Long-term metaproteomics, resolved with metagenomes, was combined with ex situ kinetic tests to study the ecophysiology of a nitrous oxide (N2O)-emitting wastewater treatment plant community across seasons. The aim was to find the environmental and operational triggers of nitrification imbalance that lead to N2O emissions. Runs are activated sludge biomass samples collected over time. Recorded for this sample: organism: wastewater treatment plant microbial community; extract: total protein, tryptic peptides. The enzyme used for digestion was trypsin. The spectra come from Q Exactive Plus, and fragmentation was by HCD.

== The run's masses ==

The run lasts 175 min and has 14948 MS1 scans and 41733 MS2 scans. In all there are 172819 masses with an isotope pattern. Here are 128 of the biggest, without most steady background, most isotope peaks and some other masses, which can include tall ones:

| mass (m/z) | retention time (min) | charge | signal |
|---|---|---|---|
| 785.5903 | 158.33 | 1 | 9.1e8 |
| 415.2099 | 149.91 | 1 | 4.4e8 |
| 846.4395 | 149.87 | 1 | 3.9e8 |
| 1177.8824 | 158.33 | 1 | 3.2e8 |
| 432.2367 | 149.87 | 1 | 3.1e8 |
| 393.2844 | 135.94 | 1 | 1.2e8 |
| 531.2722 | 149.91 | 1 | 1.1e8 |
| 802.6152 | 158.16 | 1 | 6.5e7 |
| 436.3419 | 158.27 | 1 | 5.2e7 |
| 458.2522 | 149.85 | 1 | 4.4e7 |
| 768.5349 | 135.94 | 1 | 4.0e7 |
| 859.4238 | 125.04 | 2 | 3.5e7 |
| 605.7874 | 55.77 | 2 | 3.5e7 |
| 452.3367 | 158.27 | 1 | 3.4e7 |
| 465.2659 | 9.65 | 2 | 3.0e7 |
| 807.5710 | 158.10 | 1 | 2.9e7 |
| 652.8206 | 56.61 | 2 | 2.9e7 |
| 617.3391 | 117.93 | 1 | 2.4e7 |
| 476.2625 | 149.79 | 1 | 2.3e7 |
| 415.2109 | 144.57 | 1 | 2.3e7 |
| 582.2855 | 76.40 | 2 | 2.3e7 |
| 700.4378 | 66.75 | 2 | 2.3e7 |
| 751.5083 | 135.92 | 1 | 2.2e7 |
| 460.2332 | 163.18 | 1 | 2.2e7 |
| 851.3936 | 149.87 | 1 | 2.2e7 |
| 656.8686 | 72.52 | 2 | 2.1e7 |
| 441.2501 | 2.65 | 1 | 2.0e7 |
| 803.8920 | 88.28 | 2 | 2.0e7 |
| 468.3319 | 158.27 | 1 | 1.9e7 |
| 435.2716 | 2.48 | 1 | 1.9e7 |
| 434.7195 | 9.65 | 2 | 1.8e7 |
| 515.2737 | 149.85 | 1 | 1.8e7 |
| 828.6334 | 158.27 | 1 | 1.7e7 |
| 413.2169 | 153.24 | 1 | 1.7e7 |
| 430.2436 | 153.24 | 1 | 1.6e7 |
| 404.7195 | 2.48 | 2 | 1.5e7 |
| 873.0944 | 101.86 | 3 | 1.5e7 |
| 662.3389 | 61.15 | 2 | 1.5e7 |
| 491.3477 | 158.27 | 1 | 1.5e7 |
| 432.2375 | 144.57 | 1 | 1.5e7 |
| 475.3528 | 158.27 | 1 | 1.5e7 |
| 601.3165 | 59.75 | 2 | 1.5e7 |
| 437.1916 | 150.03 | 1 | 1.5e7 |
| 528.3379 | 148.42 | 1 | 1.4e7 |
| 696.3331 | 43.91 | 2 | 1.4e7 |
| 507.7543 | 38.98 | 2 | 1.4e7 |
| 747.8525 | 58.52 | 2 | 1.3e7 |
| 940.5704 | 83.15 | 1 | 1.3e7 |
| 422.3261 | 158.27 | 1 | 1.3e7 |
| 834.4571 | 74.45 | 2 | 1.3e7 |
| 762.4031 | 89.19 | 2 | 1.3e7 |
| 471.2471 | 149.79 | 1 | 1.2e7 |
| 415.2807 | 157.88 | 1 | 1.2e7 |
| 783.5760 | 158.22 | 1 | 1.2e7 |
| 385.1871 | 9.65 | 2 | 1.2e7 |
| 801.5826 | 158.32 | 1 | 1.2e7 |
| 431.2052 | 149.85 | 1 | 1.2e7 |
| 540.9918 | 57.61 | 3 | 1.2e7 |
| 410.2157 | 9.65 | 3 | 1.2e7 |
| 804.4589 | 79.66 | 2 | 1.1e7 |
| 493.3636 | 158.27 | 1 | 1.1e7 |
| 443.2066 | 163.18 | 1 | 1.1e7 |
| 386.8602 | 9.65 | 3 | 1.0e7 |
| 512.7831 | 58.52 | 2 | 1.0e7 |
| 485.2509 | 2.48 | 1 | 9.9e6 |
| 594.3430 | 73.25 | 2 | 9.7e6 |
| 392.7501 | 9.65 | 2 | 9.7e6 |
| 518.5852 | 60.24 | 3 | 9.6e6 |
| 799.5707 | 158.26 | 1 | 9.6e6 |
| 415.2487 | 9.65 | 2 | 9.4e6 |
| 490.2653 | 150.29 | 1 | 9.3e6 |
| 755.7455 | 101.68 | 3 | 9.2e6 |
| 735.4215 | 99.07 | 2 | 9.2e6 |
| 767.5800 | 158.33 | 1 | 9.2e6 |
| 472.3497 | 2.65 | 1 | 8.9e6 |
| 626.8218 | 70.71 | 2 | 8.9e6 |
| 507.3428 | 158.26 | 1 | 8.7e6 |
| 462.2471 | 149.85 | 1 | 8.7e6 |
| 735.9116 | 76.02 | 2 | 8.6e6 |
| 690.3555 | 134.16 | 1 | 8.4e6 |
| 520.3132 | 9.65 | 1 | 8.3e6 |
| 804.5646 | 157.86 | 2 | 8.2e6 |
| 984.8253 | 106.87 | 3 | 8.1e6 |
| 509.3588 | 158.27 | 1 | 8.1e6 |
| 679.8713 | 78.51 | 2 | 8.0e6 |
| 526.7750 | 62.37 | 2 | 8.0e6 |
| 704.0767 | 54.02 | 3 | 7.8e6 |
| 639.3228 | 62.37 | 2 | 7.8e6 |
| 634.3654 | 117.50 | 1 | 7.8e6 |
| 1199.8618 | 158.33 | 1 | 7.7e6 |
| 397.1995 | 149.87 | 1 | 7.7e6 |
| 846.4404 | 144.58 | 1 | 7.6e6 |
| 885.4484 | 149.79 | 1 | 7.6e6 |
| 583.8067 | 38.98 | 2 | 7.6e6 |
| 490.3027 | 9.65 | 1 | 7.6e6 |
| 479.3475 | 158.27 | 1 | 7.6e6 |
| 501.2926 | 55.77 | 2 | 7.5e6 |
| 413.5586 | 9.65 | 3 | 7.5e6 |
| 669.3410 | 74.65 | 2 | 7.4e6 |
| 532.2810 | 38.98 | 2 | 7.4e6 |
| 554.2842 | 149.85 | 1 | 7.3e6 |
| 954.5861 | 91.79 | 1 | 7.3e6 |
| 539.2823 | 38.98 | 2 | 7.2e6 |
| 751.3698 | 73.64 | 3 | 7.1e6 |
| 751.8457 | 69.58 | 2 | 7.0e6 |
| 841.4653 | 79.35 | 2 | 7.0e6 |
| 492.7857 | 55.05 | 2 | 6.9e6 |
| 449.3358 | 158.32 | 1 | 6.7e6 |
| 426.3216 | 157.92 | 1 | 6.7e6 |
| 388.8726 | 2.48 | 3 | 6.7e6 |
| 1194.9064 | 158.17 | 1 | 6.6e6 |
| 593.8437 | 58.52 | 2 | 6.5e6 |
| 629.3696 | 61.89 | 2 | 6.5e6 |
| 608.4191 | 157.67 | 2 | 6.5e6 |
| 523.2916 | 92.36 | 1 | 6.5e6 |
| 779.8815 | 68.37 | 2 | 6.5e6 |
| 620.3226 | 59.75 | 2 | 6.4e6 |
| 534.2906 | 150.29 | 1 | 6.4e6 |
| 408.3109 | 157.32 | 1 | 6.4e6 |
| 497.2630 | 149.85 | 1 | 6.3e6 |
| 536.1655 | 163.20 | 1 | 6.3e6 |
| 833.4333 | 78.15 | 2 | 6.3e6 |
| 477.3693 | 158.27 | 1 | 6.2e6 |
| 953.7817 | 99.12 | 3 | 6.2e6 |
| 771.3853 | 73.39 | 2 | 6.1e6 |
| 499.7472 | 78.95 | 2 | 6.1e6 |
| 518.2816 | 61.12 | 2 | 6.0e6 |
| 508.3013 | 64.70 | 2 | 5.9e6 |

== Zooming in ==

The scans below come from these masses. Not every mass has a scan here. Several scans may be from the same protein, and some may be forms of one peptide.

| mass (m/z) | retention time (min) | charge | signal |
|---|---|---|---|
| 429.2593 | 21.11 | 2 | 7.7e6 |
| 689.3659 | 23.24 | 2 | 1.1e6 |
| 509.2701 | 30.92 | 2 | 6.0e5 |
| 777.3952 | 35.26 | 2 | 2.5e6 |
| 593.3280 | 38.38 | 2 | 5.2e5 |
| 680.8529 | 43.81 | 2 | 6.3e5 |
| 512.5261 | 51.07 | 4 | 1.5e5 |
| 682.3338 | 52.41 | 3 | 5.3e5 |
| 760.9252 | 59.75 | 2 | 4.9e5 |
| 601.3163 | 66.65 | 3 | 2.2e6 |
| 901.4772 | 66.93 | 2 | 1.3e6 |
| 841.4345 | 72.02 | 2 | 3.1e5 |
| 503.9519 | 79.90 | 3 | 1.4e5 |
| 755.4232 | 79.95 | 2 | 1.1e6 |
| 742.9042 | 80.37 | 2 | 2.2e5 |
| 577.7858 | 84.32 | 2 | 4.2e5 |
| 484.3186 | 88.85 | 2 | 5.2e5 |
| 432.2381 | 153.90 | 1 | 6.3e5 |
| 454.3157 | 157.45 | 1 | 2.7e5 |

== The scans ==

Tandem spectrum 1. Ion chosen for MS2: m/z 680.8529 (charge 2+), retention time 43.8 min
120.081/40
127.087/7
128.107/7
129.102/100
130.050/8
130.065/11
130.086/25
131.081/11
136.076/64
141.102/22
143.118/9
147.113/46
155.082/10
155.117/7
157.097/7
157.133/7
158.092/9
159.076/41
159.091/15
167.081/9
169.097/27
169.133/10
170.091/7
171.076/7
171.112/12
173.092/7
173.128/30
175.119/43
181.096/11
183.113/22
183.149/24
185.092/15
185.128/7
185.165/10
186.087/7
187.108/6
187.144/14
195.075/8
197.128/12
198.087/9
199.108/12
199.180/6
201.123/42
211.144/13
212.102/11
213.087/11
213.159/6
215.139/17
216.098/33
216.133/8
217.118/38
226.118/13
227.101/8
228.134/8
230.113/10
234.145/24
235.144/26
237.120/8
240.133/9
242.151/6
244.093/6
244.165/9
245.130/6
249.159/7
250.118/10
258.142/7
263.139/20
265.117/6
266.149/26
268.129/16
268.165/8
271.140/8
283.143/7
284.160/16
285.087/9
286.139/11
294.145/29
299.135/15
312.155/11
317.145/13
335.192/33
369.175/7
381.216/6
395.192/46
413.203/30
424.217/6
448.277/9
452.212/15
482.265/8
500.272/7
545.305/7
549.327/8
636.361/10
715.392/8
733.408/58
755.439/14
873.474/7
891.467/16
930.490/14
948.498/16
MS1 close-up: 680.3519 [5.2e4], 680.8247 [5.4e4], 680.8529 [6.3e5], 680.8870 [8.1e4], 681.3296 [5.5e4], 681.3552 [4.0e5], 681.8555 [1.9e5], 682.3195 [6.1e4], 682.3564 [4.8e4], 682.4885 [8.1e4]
Fragment assignments: 147.113 y1 +K | 234.145 y2 +S | 335.192 y3 +T | 448.277 y4 +L | 549.327 y5 +T | 636.361 y6 +S | 733.408 y7 +P | 948.498 y10 +GGT | 213.087 b2 +[Gln->pyro-Glu]-QT | 312.155 b3 +V | 413.203 b4 +T | 129.102 y1-H2O | 130.086 y1-NH3 | 216.133 y2-H2O | 217.118 y2-NH3 | 715.392 y7-H2O | 873.474 y9-H2O | 930.490 y10-H2O | 195.075 b2-H2O | 294.145 b3-H2O | 395.192 b4-H2O | 452.212 b5-H2O | 185.092 a2 | 284.160 a3 | 198.087 int TGG-H2O | 216.098 int TGG | 240.133 int VTG-H2O | 258.142 int VTG | 268.129 int TPS-H2O | 286.139 int TPS | 317.145 int TGGT | 500.272 int PSTLT
Best match: [Gln->pyro-Glu]-QTVTGGTPSTLTSK
P(correct): 0.99

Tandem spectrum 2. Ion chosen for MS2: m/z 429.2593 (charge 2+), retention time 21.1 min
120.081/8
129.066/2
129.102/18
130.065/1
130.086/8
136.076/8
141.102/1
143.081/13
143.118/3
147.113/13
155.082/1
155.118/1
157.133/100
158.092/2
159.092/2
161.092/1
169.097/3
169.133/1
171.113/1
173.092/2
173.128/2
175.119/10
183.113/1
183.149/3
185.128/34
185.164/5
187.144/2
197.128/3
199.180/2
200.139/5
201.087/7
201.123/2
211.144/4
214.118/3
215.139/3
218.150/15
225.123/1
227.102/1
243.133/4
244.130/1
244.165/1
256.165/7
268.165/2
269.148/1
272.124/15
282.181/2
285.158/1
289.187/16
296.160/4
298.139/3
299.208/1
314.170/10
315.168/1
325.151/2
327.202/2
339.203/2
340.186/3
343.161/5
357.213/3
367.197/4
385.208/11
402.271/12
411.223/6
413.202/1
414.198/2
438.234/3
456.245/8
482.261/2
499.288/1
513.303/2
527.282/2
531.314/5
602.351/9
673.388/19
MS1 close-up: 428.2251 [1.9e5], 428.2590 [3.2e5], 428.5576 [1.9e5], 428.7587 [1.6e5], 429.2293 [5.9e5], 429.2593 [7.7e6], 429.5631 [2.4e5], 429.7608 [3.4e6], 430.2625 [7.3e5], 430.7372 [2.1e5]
Fragment assignments: 147.113 y1 +K | 218.150 y2 +A | 289.187 y3 +A | 402.271 y4 +L | 531.314 y5 +E | 602.351 y6 +A | 673.388 y7 +A | 185.128 b2 +AL | 256.165 b3 +A | 327.202 b4 +A | 456.245 b5 +E | 129.102 y1-H2O | 130.086 y1-NH3 | 200.139 y2-H2O | 201.123 y2-NH3 | 513.303 y5-H2O | 438.234 b5-H2O | 157.133 a2 | 299.208 a4 | 143.081 int AA | 173.092 int AE-CO | 201.087 int AE | 215.139 int EL-CO | 225.123 int EL-H2O | 243.133 int EL | 272.124 int AAE | 296.160 int AEL-H2O | 314.170 int AEL | 385.208 int LAAE
Best match: ALAAELAAK
P(correct): 0.95

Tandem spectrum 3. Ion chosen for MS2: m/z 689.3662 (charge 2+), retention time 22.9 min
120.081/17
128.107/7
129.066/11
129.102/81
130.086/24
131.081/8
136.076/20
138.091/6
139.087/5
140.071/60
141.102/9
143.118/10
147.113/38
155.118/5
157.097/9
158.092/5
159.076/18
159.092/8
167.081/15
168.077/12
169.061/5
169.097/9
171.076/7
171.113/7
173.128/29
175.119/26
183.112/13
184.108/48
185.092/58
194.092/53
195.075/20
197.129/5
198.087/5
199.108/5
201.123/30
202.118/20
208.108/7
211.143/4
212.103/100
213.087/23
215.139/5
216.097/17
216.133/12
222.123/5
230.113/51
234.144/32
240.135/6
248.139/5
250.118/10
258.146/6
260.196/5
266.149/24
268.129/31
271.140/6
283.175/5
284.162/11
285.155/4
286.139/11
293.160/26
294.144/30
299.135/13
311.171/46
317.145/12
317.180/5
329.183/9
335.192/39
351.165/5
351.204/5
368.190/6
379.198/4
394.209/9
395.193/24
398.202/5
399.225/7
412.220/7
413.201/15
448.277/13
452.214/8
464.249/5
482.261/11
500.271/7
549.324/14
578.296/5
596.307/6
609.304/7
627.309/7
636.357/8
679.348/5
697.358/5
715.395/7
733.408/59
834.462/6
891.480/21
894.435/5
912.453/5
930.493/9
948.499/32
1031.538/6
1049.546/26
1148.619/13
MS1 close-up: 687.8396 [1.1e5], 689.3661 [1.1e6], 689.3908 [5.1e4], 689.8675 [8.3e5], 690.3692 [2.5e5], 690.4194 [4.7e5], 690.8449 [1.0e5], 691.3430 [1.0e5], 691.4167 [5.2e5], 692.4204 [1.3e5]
Relative to scan 1, the neutral mass is about 17.03 Da heavier. Recurring here: scan 1's y1, y2, y3, y4, y5, y6, y7 and y10. Shifted by that mass: that scan's b2 to 230.113, b3 to 329.183.
Fragment assignments: 147.113 y1 +K | 234.144 y2 +S | 335.192 y3 +T | 448.277 y4 +L | 549.324 y5 +T | 636.357 y6 +S | 733.408 y7 +P | 834.462 y8 +T | 891.480 y9 +G | 948.499 y10 +G | 1049.546 y11 +T | 1148.619 y12 +V | 230.113 b2 +QT | 329.183 b3 +V | 129.102 y1-H2O | 130.086 y1-NH3 | 216.133 y2-H2O | 317.180 y3-H2O | 715.395 y7-H2O | 930.493 y10-H2O | 1031.538 y11-H2O | 212.103 b2-H2O | 213.087 b2-NH3 | 311.171 b3-H2O | 412.220 b4-H2O | 413.201 b4-NH3 | 627.309 b7-H2O | 202.118 a2 | 198.087 int TGG-H2O | 216.097 int TGG | 240.135 int VTG-H2O | 258.146 int VTG | 268.129 int TPS-H2O | 286.139 int TPS | 317.145 int TGGT | 399.225 int PSTL | 500.271 int PSTLT
Best match: QTVTGGTPSTLTSK
P(correct): 0.99

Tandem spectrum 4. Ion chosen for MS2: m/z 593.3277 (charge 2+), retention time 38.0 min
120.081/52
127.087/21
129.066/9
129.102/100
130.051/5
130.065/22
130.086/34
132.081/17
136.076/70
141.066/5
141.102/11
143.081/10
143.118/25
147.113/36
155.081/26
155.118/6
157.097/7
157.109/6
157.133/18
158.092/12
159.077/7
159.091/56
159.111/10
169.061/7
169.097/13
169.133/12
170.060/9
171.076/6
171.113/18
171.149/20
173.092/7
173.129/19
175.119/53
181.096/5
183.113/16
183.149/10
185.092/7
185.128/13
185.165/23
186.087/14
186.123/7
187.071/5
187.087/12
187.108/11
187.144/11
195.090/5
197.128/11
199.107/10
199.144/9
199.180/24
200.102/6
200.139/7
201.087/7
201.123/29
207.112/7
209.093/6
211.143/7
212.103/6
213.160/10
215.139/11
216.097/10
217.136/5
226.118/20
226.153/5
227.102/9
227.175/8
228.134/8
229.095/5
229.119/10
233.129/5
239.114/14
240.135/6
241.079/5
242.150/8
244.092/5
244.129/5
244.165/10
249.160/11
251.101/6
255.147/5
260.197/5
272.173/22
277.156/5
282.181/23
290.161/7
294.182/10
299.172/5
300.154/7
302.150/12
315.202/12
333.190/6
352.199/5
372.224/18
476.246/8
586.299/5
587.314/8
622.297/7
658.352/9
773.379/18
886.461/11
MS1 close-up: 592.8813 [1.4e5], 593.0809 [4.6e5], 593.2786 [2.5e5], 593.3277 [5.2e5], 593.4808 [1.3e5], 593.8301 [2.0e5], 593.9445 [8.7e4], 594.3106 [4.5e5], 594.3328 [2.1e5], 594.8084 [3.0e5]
Fragment assignments: 147.113 y1 +K | 315.202 y3 +PA | 372.224 y4 +G | 587.314 y6 +SQ | 658.352 y7 +A | 773.379 y8 +D | 886.461 y9 +L | 201.123 b2 +LS | 129.102 y1-H2O | 130.086 y1-NH3 | 200.139 y2-H2O | 183.113 b2-H2O | 282.181 b3-H2O | 173.129 a2
Best match: LSVLDASQGPAK
P(correct): 0.99

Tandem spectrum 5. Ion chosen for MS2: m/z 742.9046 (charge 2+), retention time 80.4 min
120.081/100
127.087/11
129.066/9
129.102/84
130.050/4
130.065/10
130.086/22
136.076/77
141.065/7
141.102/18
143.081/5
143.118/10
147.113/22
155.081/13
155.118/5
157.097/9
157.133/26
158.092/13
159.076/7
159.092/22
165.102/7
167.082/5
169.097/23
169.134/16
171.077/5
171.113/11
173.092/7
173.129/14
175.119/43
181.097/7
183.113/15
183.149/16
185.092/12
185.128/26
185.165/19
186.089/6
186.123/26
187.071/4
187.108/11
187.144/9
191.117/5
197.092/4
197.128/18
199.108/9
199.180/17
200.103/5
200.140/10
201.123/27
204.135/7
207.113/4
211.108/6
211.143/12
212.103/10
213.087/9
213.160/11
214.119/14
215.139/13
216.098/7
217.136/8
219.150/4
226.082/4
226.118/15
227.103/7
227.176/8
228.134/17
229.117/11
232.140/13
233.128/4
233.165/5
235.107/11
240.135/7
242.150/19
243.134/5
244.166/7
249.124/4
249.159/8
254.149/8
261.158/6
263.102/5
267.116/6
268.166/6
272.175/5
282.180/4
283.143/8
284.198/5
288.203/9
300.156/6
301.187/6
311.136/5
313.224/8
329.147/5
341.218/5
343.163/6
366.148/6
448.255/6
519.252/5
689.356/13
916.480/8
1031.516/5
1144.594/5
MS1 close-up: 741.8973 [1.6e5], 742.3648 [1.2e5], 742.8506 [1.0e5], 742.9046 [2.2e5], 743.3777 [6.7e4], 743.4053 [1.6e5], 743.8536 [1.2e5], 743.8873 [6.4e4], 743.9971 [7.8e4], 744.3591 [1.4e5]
Fragment assignments: 175.119 y1 +R | 232.140 y2 +G | 519.252 y5 +SAE | 689.356 y7 +GI | 916.480 y9 +NL | 1031.516 y10 +D | 1144.594 y11 +L | 185.128 b2 +LA | 242.150 b3 +G | 341.218 b4 +V | 158.092 y1-NH3 | 157.133 a2 | 313.224 a4
Best match: LAGVLDNLGISAEGR
P(correct): 0.90

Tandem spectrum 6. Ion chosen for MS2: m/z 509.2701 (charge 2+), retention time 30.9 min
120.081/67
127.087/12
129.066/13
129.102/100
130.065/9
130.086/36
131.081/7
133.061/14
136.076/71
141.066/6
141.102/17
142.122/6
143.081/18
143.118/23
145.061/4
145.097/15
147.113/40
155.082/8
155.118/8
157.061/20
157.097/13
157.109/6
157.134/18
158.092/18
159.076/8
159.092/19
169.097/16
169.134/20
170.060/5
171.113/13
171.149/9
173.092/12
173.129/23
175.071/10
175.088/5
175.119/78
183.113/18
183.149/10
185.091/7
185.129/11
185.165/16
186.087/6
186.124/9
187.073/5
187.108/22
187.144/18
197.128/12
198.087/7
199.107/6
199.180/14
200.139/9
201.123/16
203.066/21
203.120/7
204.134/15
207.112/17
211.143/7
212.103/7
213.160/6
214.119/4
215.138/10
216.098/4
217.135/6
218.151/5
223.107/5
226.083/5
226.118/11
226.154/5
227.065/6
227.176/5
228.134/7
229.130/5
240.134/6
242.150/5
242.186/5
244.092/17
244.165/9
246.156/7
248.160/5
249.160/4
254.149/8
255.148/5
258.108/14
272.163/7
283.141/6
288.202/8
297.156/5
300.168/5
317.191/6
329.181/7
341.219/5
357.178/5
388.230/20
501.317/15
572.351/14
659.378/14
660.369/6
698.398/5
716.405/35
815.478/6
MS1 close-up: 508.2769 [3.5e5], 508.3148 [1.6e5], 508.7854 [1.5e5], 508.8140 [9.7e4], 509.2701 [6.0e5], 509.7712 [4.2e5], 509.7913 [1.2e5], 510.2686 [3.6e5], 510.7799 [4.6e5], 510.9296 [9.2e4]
Fragment assignments: 175.119 y1 +R | 246.156 y2 +A | 317.191 y3 +A | 388.230 y4 +A | 501.317 y5 +I | 572.351 y6 +A | 659.378 y7 +S | 716.405 y8 +G | 815.478 y9 +V | 203.066 b2 +SD | 157.109 y1-H2O | 158.092 y1-NH3 | 229.130 y2-NH3 | 300.168 y3-NH3 | 698.398 y8-H2O | 175.071 a2
Best match: SDVGSAIAAAR
P(correct): 0.99

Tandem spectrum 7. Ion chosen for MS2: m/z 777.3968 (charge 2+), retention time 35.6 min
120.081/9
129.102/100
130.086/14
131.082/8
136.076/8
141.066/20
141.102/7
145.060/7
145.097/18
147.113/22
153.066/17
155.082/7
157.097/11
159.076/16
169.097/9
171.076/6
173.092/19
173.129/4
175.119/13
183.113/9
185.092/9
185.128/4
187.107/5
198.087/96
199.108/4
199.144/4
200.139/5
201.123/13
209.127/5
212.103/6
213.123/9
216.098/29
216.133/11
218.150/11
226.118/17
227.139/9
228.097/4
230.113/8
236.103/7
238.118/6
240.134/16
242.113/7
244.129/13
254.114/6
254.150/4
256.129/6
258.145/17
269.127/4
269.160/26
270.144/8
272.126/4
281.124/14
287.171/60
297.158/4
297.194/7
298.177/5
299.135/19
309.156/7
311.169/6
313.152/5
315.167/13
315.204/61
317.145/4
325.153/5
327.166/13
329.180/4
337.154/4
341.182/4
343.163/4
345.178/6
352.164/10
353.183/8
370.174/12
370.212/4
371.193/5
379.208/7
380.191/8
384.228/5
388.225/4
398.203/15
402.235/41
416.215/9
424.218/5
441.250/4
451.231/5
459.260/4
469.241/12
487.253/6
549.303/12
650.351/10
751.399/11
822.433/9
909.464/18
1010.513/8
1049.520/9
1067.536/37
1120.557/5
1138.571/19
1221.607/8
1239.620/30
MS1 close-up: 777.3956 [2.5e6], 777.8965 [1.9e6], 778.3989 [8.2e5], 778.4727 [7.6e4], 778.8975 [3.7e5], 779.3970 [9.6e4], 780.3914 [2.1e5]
Fragment assignments: 147.113 y1 +K | 218.150 y2 +A | 315.204 y3 +P | 402.235 y4 +S | 549.303 y5 +F | 650.351 y6 +T | 751.399 y7 +T | 822.433 y8 +A | 909.464 y9 +S | 1010.513 y10 +T | 1067.536 y11 +G | 1138.571 y12 +A | 1239.620 y13 +T | 159.076 b2 +AS | 216.098 b3 +G | 315.167 b4 +V | 416.215 b5 +T | 487.253 b6 +A | 129.102 y1-H2O | 130.086 y1-NH3 | 200.139 y2-H2O | 201.123 y2-NH3 | 297.194 y3-H2O | 298.177 y3-NH3 | 384.228 y4-H2O | 1049.520 y11-H2O | 1120.557 y12-H2O | 1221.607 y13-H2O | 141.066 b2-H2O | 198.087 b3-H2O | 297.158 b4-H2O | 398.203 b5-H2O | 469.241 b6-H2O | 131.082 a2 | 287.171 a4 | 459.260 a6 | 141.102 int PA-CO | 145.060 int SG | 145.097 int TA-CO | 155.082 int TA-H2O | 157.097 int GV | 169.097 int PA | 173.092 int TA | 185.092 int SP | 212.103 int TAG-H2O | 226.118 int SGV-H2O | 230.113 int TAG | 238.118 int SPA-H2O | 240.134 int GVT-H2O | 244.129 int SGV | 256.129 int SPA | 258.145 int GVT | 317.145 int AGTS | 329.180 int GVTA | 345.178 int SGVT | 120.081 Imm-F
Best match: ASGVTAGTSATTFSPAK
P(correct): 0.99

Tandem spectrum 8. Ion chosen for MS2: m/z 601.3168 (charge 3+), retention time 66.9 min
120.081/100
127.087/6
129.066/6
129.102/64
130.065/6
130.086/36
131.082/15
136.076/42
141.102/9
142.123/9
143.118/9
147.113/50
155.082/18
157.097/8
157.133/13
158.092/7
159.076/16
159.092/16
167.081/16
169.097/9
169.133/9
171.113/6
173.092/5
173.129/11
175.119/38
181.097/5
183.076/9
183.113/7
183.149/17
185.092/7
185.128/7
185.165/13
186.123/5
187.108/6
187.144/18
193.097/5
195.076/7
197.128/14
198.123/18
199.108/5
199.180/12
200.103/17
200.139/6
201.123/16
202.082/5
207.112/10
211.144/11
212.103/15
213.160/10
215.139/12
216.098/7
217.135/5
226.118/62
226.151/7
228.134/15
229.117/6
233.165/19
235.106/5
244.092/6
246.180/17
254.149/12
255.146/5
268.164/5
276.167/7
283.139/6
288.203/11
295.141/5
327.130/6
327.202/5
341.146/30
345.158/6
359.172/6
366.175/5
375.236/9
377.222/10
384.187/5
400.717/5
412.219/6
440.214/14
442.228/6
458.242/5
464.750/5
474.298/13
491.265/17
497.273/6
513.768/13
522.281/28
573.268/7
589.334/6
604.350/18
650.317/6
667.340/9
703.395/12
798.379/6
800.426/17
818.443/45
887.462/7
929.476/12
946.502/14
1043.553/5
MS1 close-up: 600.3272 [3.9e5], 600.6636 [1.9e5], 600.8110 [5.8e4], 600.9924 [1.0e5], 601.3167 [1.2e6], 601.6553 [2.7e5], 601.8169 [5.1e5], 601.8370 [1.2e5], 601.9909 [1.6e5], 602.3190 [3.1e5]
Fragment assignments: 175.119 y1 +R | 276.167 y2 +T | 375.236 y3 +V | 474.298 y4 +V | 589.334 y5 +D | 800.426 y7 +PN | 400.717 y7²⁺ | 887.462 y8 +S | 215.139 b2 +IT | 158.092 y1-NH3 | 197.128 b2-H2O | 268.164 b3-H2O | 497.273 b6-H2O | 187.144 a2 | 120.081 Imm-F
Best match: ITAGTAPGVFSPNDVVTR
P(correct): 0.90

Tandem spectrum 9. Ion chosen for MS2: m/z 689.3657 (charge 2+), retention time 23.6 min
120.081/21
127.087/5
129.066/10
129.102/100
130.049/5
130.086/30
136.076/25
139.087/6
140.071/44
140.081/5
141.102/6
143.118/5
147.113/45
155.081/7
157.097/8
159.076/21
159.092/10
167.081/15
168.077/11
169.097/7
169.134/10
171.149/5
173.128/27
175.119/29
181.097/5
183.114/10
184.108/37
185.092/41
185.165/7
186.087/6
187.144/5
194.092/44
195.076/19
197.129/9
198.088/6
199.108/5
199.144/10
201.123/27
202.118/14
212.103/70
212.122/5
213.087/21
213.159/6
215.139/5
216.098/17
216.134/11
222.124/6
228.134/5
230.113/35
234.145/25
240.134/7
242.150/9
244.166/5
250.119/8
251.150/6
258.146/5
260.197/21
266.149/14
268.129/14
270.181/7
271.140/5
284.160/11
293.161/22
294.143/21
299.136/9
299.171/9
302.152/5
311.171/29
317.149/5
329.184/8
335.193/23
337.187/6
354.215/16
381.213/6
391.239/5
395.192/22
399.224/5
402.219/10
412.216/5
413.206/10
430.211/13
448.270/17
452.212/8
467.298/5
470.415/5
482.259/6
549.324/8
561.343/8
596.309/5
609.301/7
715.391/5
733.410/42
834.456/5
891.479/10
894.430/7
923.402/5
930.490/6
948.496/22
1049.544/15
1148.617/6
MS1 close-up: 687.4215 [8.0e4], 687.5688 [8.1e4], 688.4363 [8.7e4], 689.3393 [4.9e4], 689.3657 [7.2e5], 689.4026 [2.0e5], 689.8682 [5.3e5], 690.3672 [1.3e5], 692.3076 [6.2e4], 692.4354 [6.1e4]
The same precursor as scan 3. Shared peaks include that scan's y3, y5, y7, y8, y9, y10, y11 and y12.
Fragment assignments: 147.113 y1 +K | 234.145 y2 +S | 335.193 y3 +T | 549.324 y5 +TL | 733.410 y7 +PS | 834.456 y8 +T | 891.479 y9 +G | 948.496 y10 +G | 1049.544 y11 +T | 1148.617 y12 +V | 230.113 b2 +QT | 329.184 b3 +V | 129.102 y1-H2O | 130.086 y1-NH3 | 216.134 y2-H2O | 930.490 y10-H2O | 212.103 b2-H2O | 213.087 b2-NH3 | 311.171 b3-H2O | 412.216 b4-H2O | 413.206 b4-NH3 | 202.118 a2 | 198.088 int TGG-H2O | 216.098 int TGG | 240.134 int VTG-H2O | 258.146 int VTG | 399.224 int PSTL
Best match: QTVTGGTPSTLTSK
P(correct): 0.99

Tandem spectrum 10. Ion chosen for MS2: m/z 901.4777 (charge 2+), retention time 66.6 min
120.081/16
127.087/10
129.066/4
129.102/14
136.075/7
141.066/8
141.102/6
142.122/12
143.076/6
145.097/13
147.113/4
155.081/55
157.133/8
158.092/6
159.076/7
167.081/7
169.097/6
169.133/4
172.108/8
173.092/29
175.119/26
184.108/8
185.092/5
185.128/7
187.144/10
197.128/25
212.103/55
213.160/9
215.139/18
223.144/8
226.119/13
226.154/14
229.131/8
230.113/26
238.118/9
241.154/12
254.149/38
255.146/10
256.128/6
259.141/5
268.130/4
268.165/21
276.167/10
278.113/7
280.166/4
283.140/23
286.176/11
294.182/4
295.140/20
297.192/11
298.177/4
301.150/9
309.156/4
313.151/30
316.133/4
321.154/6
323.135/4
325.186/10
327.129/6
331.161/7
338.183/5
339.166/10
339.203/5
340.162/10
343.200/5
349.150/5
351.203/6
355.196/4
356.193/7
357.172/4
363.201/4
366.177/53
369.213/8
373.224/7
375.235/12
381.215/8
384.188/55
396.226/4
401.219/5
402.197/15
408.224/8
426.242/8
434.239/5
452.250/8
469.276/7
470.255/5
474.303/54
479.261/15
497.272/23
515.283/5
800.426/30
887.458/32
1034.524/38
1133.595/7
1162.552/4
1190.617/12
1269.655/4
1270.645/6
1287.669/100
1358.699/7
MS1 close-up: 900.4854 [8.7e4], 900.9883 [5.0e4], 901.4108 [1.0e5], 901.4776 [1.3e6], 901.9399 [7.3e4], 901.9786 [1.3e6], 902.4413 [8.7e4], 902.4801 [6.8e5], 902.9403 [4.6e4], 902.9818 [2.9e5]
The same neutral mass as scan 8, at another charge and at about the same time. The peaks in common include that scan's b2, y1, y2, y3, y4, y7 and y8.
Fragment assignments: 175.119 y1 +R | 276.167 y2 +T | 375.235 y3 +V | 474.303 y4 +V | 800.426 y7 +PND | 887.458 y8 +S | 1034.524 y9 +F | 1133.595 y10 +V | 1190.617 y11 +G | 1287.669 y12 +P | 1358.699 y13 +A | 215.139 b2 +IT | 286.176 b3 +A | 343.200 b4 +G | 515.283 b6 +TA | 158.092 y1-NH3 | 259.141 y2-NH3 | 1269.655 y12-H2O | 1270.645 y12-NH3 | 197.128 b2-H2O | 268.165 b3-H2O | 325.186 b4-H2O | 497.272 b6-H2O | 187.144 a2 | 212.103 int TAG-H2O | 226.119 int APG | 230.113 int TAG | 254.149 int PGV | 301.150 int AGTA | 327.129 int PND | 331.161 int TAGT | 401.219 int PGVF | 120.081 Imm-F
Best match: ITAGTAPGVFSPNDVVTR
P(correct): 0.99

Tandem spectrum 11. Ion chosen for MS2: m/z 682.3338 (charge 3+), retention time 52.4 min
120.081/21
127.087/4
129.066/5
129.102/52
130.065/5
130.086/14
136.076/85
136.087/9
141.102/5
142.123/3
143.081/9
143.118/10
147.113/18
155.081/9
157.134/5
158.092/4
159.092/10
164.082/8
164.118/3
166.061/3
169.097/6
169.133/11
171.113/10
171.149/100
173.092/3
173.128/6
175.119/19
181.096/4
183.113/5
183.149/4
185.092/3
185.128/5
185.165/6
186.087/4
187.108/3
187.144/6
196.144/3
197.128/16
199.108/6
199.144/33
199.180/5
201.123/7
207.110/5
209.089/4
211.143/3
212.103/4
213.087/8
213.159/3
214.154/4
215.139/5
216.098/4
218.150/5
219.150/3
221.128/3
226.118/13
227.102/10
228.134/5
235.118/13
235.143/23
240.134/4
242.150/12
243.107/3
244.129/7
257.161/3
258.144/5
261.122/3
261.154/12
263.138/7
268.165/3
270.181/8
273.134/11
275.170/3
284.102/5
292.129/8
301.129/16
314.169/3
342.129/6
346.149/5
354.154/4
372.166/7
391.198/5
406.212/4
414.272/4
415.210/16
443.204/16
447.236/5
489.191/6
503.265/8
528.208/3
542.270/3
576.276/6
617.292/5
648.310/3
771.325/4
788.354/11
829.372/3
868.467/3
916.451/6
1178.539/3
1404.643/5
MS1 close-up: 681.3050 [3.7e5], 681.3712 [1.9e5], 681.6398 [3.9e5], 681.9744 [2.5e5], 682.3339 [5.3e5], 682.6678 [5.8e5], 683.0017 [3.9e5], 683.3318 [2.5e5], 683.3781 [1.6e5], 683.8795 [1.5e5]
Fragment assignments: 147.113 y1 +K | 261.154 y2 +N | 447.236 y3 +W | 576.276 y4 +E | 788.354 y6 +PD | 916.451 y7 +K | 1178.539 y9 +FD | 1404.643 y11 +PE | 199.144 b2 +VV | 270.181 b3 +A | 129.102 y1-H2O | 130.086 y1-NH3 | 244.129 y2-NH3 | 771.325 y6-NH3 | 171.149 a2 | 242.150 int VAA | 342.129 int PDE | 372.166 int AYH | 391.198 int FDK | 443.204 int AAYH | 528.208 int PDEW | 617.292 int PEFDK | 120.081 Imm-F | 136.076 Imm-Y | 159.092 Imm-W
Best match: VVAAYHPEFDKPDEWNK
P(correct): 0.99

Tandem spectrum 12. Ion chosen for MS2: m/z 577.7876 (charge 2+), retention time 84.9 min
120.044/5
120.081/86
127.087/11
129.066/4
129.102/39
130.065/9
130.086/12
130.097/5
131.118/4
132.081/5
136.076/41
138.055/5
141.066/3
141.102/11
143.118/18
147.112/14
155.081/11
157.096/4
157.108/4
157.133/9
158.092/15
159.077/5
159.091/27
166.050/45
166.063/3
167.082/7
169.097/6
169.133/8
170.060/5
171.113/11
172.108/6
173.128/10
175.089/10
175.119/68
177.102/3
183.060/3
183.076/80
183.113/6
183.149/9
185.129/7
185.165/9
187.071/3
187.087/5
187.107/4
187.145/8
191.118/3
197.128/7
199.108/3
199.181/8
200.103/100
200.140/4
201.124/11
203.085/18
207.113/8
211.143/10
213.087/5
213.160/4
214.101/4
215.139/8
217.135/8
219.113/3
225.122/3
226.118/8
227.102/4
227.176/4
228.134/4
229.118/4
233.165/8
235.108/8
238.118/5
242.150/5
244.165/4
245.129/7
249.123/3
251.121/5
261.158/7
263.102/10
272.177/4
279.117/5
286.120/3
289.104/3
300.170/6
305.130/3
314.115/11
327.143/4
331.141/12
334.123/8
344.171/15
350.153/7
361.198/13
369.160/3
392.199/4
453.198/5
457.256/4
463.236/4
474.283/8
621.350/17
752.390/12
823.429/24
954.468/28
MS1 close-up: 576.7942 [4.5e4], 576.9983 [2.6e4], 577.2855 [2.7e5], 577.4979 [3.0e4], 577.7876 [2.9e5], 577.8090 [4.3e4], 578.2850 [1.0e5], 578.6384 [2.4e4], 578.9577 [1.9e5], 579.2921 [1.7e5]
Fragment assignments: 175.119 y1 +R | 361.198 y2 +W | 474.283 y3 +L | 621.350 y4 +F | 752.390 y5 +M | 823.429 y6 +A | 954.468 y7 +M | 200.103 b2 +AQ | 331.141 b3 +M | 157.108 y1-H2O | 158.092 y1-NH3 | 344.171 y2-NH3 | 457.256 y3-NH3 | 183.076 b2-NH3 | 314.115 b3-NH3 | 172.108 a2 | 175.089 int MA-CO | 203.085 int MA | 233.165 int FL-CO | 251.121 int MF-CO | 261.158 int FL | 272.177 int LW-CO | 279.117 int MF | 300.170 int LW | 334.123 int MAM | 350.153 int AMF | 392.199 int MFL | 463.236 int AMFL | 120.081 Imm-F | 159.091 Imm-W
Best match: AQMAMFLWR isolated at M+1
P(correct): 0.99

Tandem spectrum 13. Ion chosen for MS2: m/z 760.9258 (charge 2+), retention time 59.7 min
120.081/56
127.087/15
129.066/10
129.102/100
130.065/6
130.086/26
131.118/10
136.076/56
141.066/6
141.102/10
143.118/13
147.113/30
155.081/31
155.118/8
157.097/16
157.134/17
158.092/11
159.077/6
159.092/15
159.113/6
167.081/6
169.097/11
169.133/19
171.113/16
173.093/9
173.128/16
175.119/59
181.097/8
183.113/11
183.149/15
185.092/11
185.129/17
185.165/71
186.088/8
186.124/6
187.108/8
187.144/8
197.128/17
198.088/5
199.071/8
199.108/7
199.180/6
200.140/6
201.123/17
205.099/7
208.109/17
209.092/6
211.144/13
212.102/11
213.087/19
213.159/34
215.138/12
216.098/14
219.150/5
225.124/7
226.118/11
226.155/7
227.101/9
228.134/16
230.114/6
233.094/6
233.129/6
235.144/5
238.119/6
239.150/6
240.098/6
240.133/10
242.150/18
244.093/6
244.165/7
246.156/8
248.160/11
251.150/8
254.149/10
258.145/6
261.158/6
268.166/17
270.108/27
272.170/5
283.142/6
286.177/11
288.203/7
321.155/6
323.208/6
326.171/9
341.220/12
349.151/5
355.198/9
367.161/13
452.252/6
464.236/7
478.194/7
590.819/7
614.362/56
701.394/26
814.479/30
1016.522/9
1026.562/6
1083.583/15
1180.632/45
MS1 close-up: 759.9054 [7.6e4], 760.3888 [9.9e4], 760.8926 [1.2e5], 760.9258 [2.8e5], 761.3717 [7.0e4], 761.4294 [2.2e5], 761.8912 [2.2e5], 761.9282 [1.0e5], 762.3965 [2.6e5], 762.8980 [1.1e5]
Fragment assignments: 175.119 y1 +R | 246.156 y2 +A | 614.362 y6 | 701.394 y7 +S | 814.479 y8 +L | 1026.562 y10 +PD | 1083.583 y11 +G | 1180.632 y12 +P | 590.819 y12²⁺ | 213.159 b2 +LV | 341.220 b3 +Q | 158.092 y1-NH3 | 323.208 b3-H2O | 185.165 a2 | 268.166 int TLA-H2O | 270.108 int GPD | 283.142 int QPG | 286.177 int TLA | 326.171 int PDL | 355.198 int LSPG | 367.161 int PGPD
Best match: LVQPGPDLSPGTLAR
P(correct): 0.99

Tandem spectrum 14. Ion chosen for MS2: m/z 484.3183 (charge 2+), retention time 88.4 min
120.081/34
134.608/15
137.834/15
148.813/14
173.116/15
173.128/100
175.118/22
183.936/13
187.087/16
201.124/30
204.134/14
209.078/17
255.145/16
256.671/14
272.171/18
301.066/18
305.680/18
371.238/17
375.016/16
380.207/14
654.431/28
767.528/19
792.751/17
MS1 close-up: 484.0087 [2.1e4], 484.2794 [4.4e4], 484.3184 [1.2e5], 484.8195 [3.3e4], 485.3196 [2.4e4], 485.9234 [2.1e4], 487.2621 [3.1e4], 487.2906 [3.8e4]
Fragment assignments: 175.118 y1 +R | 272.171 y2 +P | 371.238 y3 +V | 654.431 y6 +GLL | 201.124 b2 +SL | 255.145 y2-NH3 | 173.128 a2
Best match: SLLGLLVPR
P(correct): 0.99

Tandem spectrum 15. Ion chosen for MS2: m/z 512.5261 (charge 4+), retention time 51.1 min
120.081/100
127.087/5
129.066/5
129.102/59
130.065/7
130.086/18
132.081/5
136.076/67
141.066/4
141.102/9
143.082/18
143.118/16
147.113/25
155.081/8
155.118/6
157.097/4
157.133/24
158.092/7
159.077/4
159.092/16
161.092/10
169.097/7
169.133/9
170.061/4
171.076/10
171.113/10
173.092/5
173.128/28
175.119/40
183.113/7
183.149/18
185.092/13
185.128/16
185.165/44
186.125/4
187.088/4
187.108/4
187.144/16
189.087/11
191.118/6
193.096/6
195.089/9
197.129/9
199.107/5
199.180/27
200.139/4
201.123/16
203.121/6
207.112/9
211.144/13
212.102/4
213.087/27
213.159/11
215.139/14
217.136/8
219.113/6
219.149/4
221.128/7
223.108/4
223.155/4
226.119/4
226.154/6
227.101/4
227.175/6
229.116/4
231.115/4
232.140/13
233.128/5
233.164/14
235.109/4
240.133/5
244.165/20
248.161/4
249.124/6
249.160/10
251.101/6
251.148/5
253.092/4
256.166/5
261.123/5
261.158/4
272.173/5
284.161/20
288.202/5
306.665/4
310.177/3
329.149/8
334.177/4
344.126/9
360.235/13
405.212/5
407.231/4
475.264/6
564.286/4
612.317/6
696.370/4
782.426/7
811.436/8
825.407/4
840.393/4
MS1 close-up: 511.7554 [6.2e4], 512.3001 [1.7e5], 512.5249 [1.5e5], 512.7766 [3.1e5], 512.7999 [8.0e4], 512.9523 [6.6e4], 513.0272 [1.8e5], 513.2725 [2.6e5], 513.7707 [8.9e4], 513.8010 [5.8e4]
Fragment assignments: 147.113 y1 +K | 360.235 y3 +GR | 475.264 y4 +D | 159.092 y4³⁺ | 612.317 y5 +H | 306.665 y5²⁺ | 782.426 y7 +AV | 189.087 b2 +ST | 129.102 y1-H2O | 130.086 y1-NH3 | 171.076 b2-H2O | 284.161 b3-H2O | 161.092 a2
Best match: STIIPDMVGHTIAVHDGRK
P(correct): 0.90

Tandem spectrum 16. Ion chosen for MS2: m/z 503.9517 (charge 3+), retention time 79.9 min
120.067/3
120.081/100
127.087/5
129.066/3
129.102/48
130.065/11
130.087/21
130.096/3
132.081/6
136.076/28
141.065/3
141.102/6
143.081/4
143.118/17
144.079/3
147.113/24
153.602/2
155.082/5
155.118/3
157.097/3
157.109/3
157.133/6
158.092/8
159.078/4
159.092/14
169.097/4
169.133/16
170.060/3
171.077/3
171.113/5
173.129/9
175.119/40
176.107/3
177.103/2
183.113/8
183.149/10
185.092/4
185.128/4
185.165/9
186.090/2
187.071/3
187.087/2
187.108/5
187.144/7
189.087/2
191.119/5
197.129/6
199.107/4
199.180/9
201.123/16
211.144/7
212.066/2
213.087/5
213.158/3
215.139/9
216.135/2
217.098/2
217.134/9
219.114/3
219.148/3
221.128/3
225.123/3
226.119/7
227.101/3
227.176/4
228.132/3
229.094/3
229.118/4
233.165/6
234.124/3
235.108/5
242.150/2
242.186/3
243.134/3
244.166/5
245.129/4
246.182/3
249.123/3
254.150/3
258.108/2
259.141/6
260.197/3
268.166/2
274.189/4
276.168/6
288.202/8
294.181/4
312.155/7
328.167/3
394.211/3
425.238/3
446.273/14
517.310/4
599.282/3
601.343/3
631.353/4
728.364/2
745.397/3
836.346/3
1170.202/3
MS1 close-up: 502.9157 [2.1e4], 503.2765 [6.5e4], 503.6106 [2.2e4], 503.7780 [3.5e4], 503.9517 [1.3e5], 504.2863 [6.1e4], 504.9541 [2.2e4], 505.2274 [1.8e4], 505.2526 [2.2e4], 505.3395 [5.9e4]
Fragment assignments: 175.119 y1 +R | 276.168 y2 +T | 446.273 y4 +GI | 517.310 y5 +A | 631.353 y6 +N | 745.397 y7 +N | 129.066 b2 +AG | 226.119 b3 +P | 157.109 y1-H2O | 158.092 y1-NH3 | 259.141 y2-NH3 | 728.364 y7-NH3
Best match: AGPVDILVNNAGITR
P(correct): 0.90

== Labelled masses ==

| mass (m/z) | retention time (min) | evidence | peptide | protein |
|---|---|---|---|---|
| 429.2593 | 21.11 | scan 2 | ALAAELAAK | 3-oxoacyl-[acyl-carrier-protein] reductase FabG (A0A080LSW6) |
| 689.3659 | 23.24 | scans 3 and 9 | QTVTGGTPSTLTSK | SLH domain-containing protein (R4Z7G1) |
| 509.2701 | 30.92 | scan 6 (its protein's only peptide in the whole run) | SDVGSAIAAAR | 2,3-bisphosphoglycerate-independent phosphoglycerate mutase (A0A5S4EM03) (rests on one peptide) |
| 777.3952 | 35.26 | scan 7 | ASGVTAGTSATTFSPAK | SLH domain-containing protein (R4Z7G1) |
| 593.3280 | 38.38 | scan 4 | LSVLDASQGPAK | SLH domain-containing protein (R4Z7G1) |
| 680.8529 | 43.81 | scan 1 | [Gln->pyro-Glu]-QTVTGGTPSTLTSK | SLH domain-containing protein (R4Z7G1) |
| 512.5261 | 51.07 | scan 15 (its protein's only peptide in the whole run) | STIIPDMVGHTIAVHDGRK | rpsS (rests on one peptide) |
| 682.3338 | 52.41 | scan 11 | VVAAYHPEFDKPDEWNK | a variant or close relative of 3-oxoacyl-[acyl-carrier-protein] reductase FabG (A0A080LSW6) |
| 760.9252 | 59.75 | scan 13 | LVQPGPDLSPGTLAR | Putative AMP-dependent synthetase and ligase (R4Z6Z3) |
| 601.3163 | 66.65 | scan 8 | ITAGTAPGVFSPNDVVTR | SLH domain-containing protein (R4Z7G1) |
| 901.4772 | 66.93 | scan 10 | ITAGTAPGVFSPNDVVTR | SLH domain-containing protein (R4Z7G1) |
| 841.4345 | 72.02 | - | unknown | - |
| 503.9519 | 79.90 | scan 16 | AGPVDILVNNAGITR | a variant or close relative of 3-oxoacyl-[acyl-carrier-protein] reductase FabG (A0A080LSW6) |
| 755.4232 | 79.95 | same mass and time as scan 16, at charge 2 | AGPVDILVNNAGITR | a variant or close relative of 3-oxoacyl-[acyl-carrier-protein] reductase FabG (A0A080LSW6) |
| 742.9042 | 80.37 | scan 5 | LAGVLDNLGISAEGR | Putative AMP-dependent synthetase and ligase (R4Z6Z3) |
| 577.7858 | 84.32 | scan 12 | AQMAMFLWR isolated at M+1 | SLH domain-containing protein (R4Z7G1) |
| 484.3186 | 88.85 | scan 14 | SLLGLLVPR | Putative AMP-dependent synthetase and ligase (R4Z6Z3) |
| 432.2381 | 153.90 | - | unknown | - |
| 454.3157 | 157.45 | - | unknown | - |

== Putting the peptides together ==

- Scans 1, 3, 4, 7, 8, 9, 10 and 12: 5 peptides of SLH domain-containing protein (BN381_720001, R4Z7G1, Candidatus Neomicrothrix). These scans cover residues 141-166, 276-292 and 338-364 of its 430 residues.
- Scans 2, 11 and 16: 3 peptides of 3-oxoacyl-[acyl-carrier-protein] reductase FabG (fabG_5, A0A080LSW6, Candidatus Accumulibacter) or of its close relatives.
- Scans 5, 13 and 14: 3 peptides of Putative AMP-dependent synthetase and ligase (BN381_80291, R4Z6Z3, Candidatus Neomicrothrix). These scans cover residues 51-65, 119-127 and 249-263 of its 545 residues.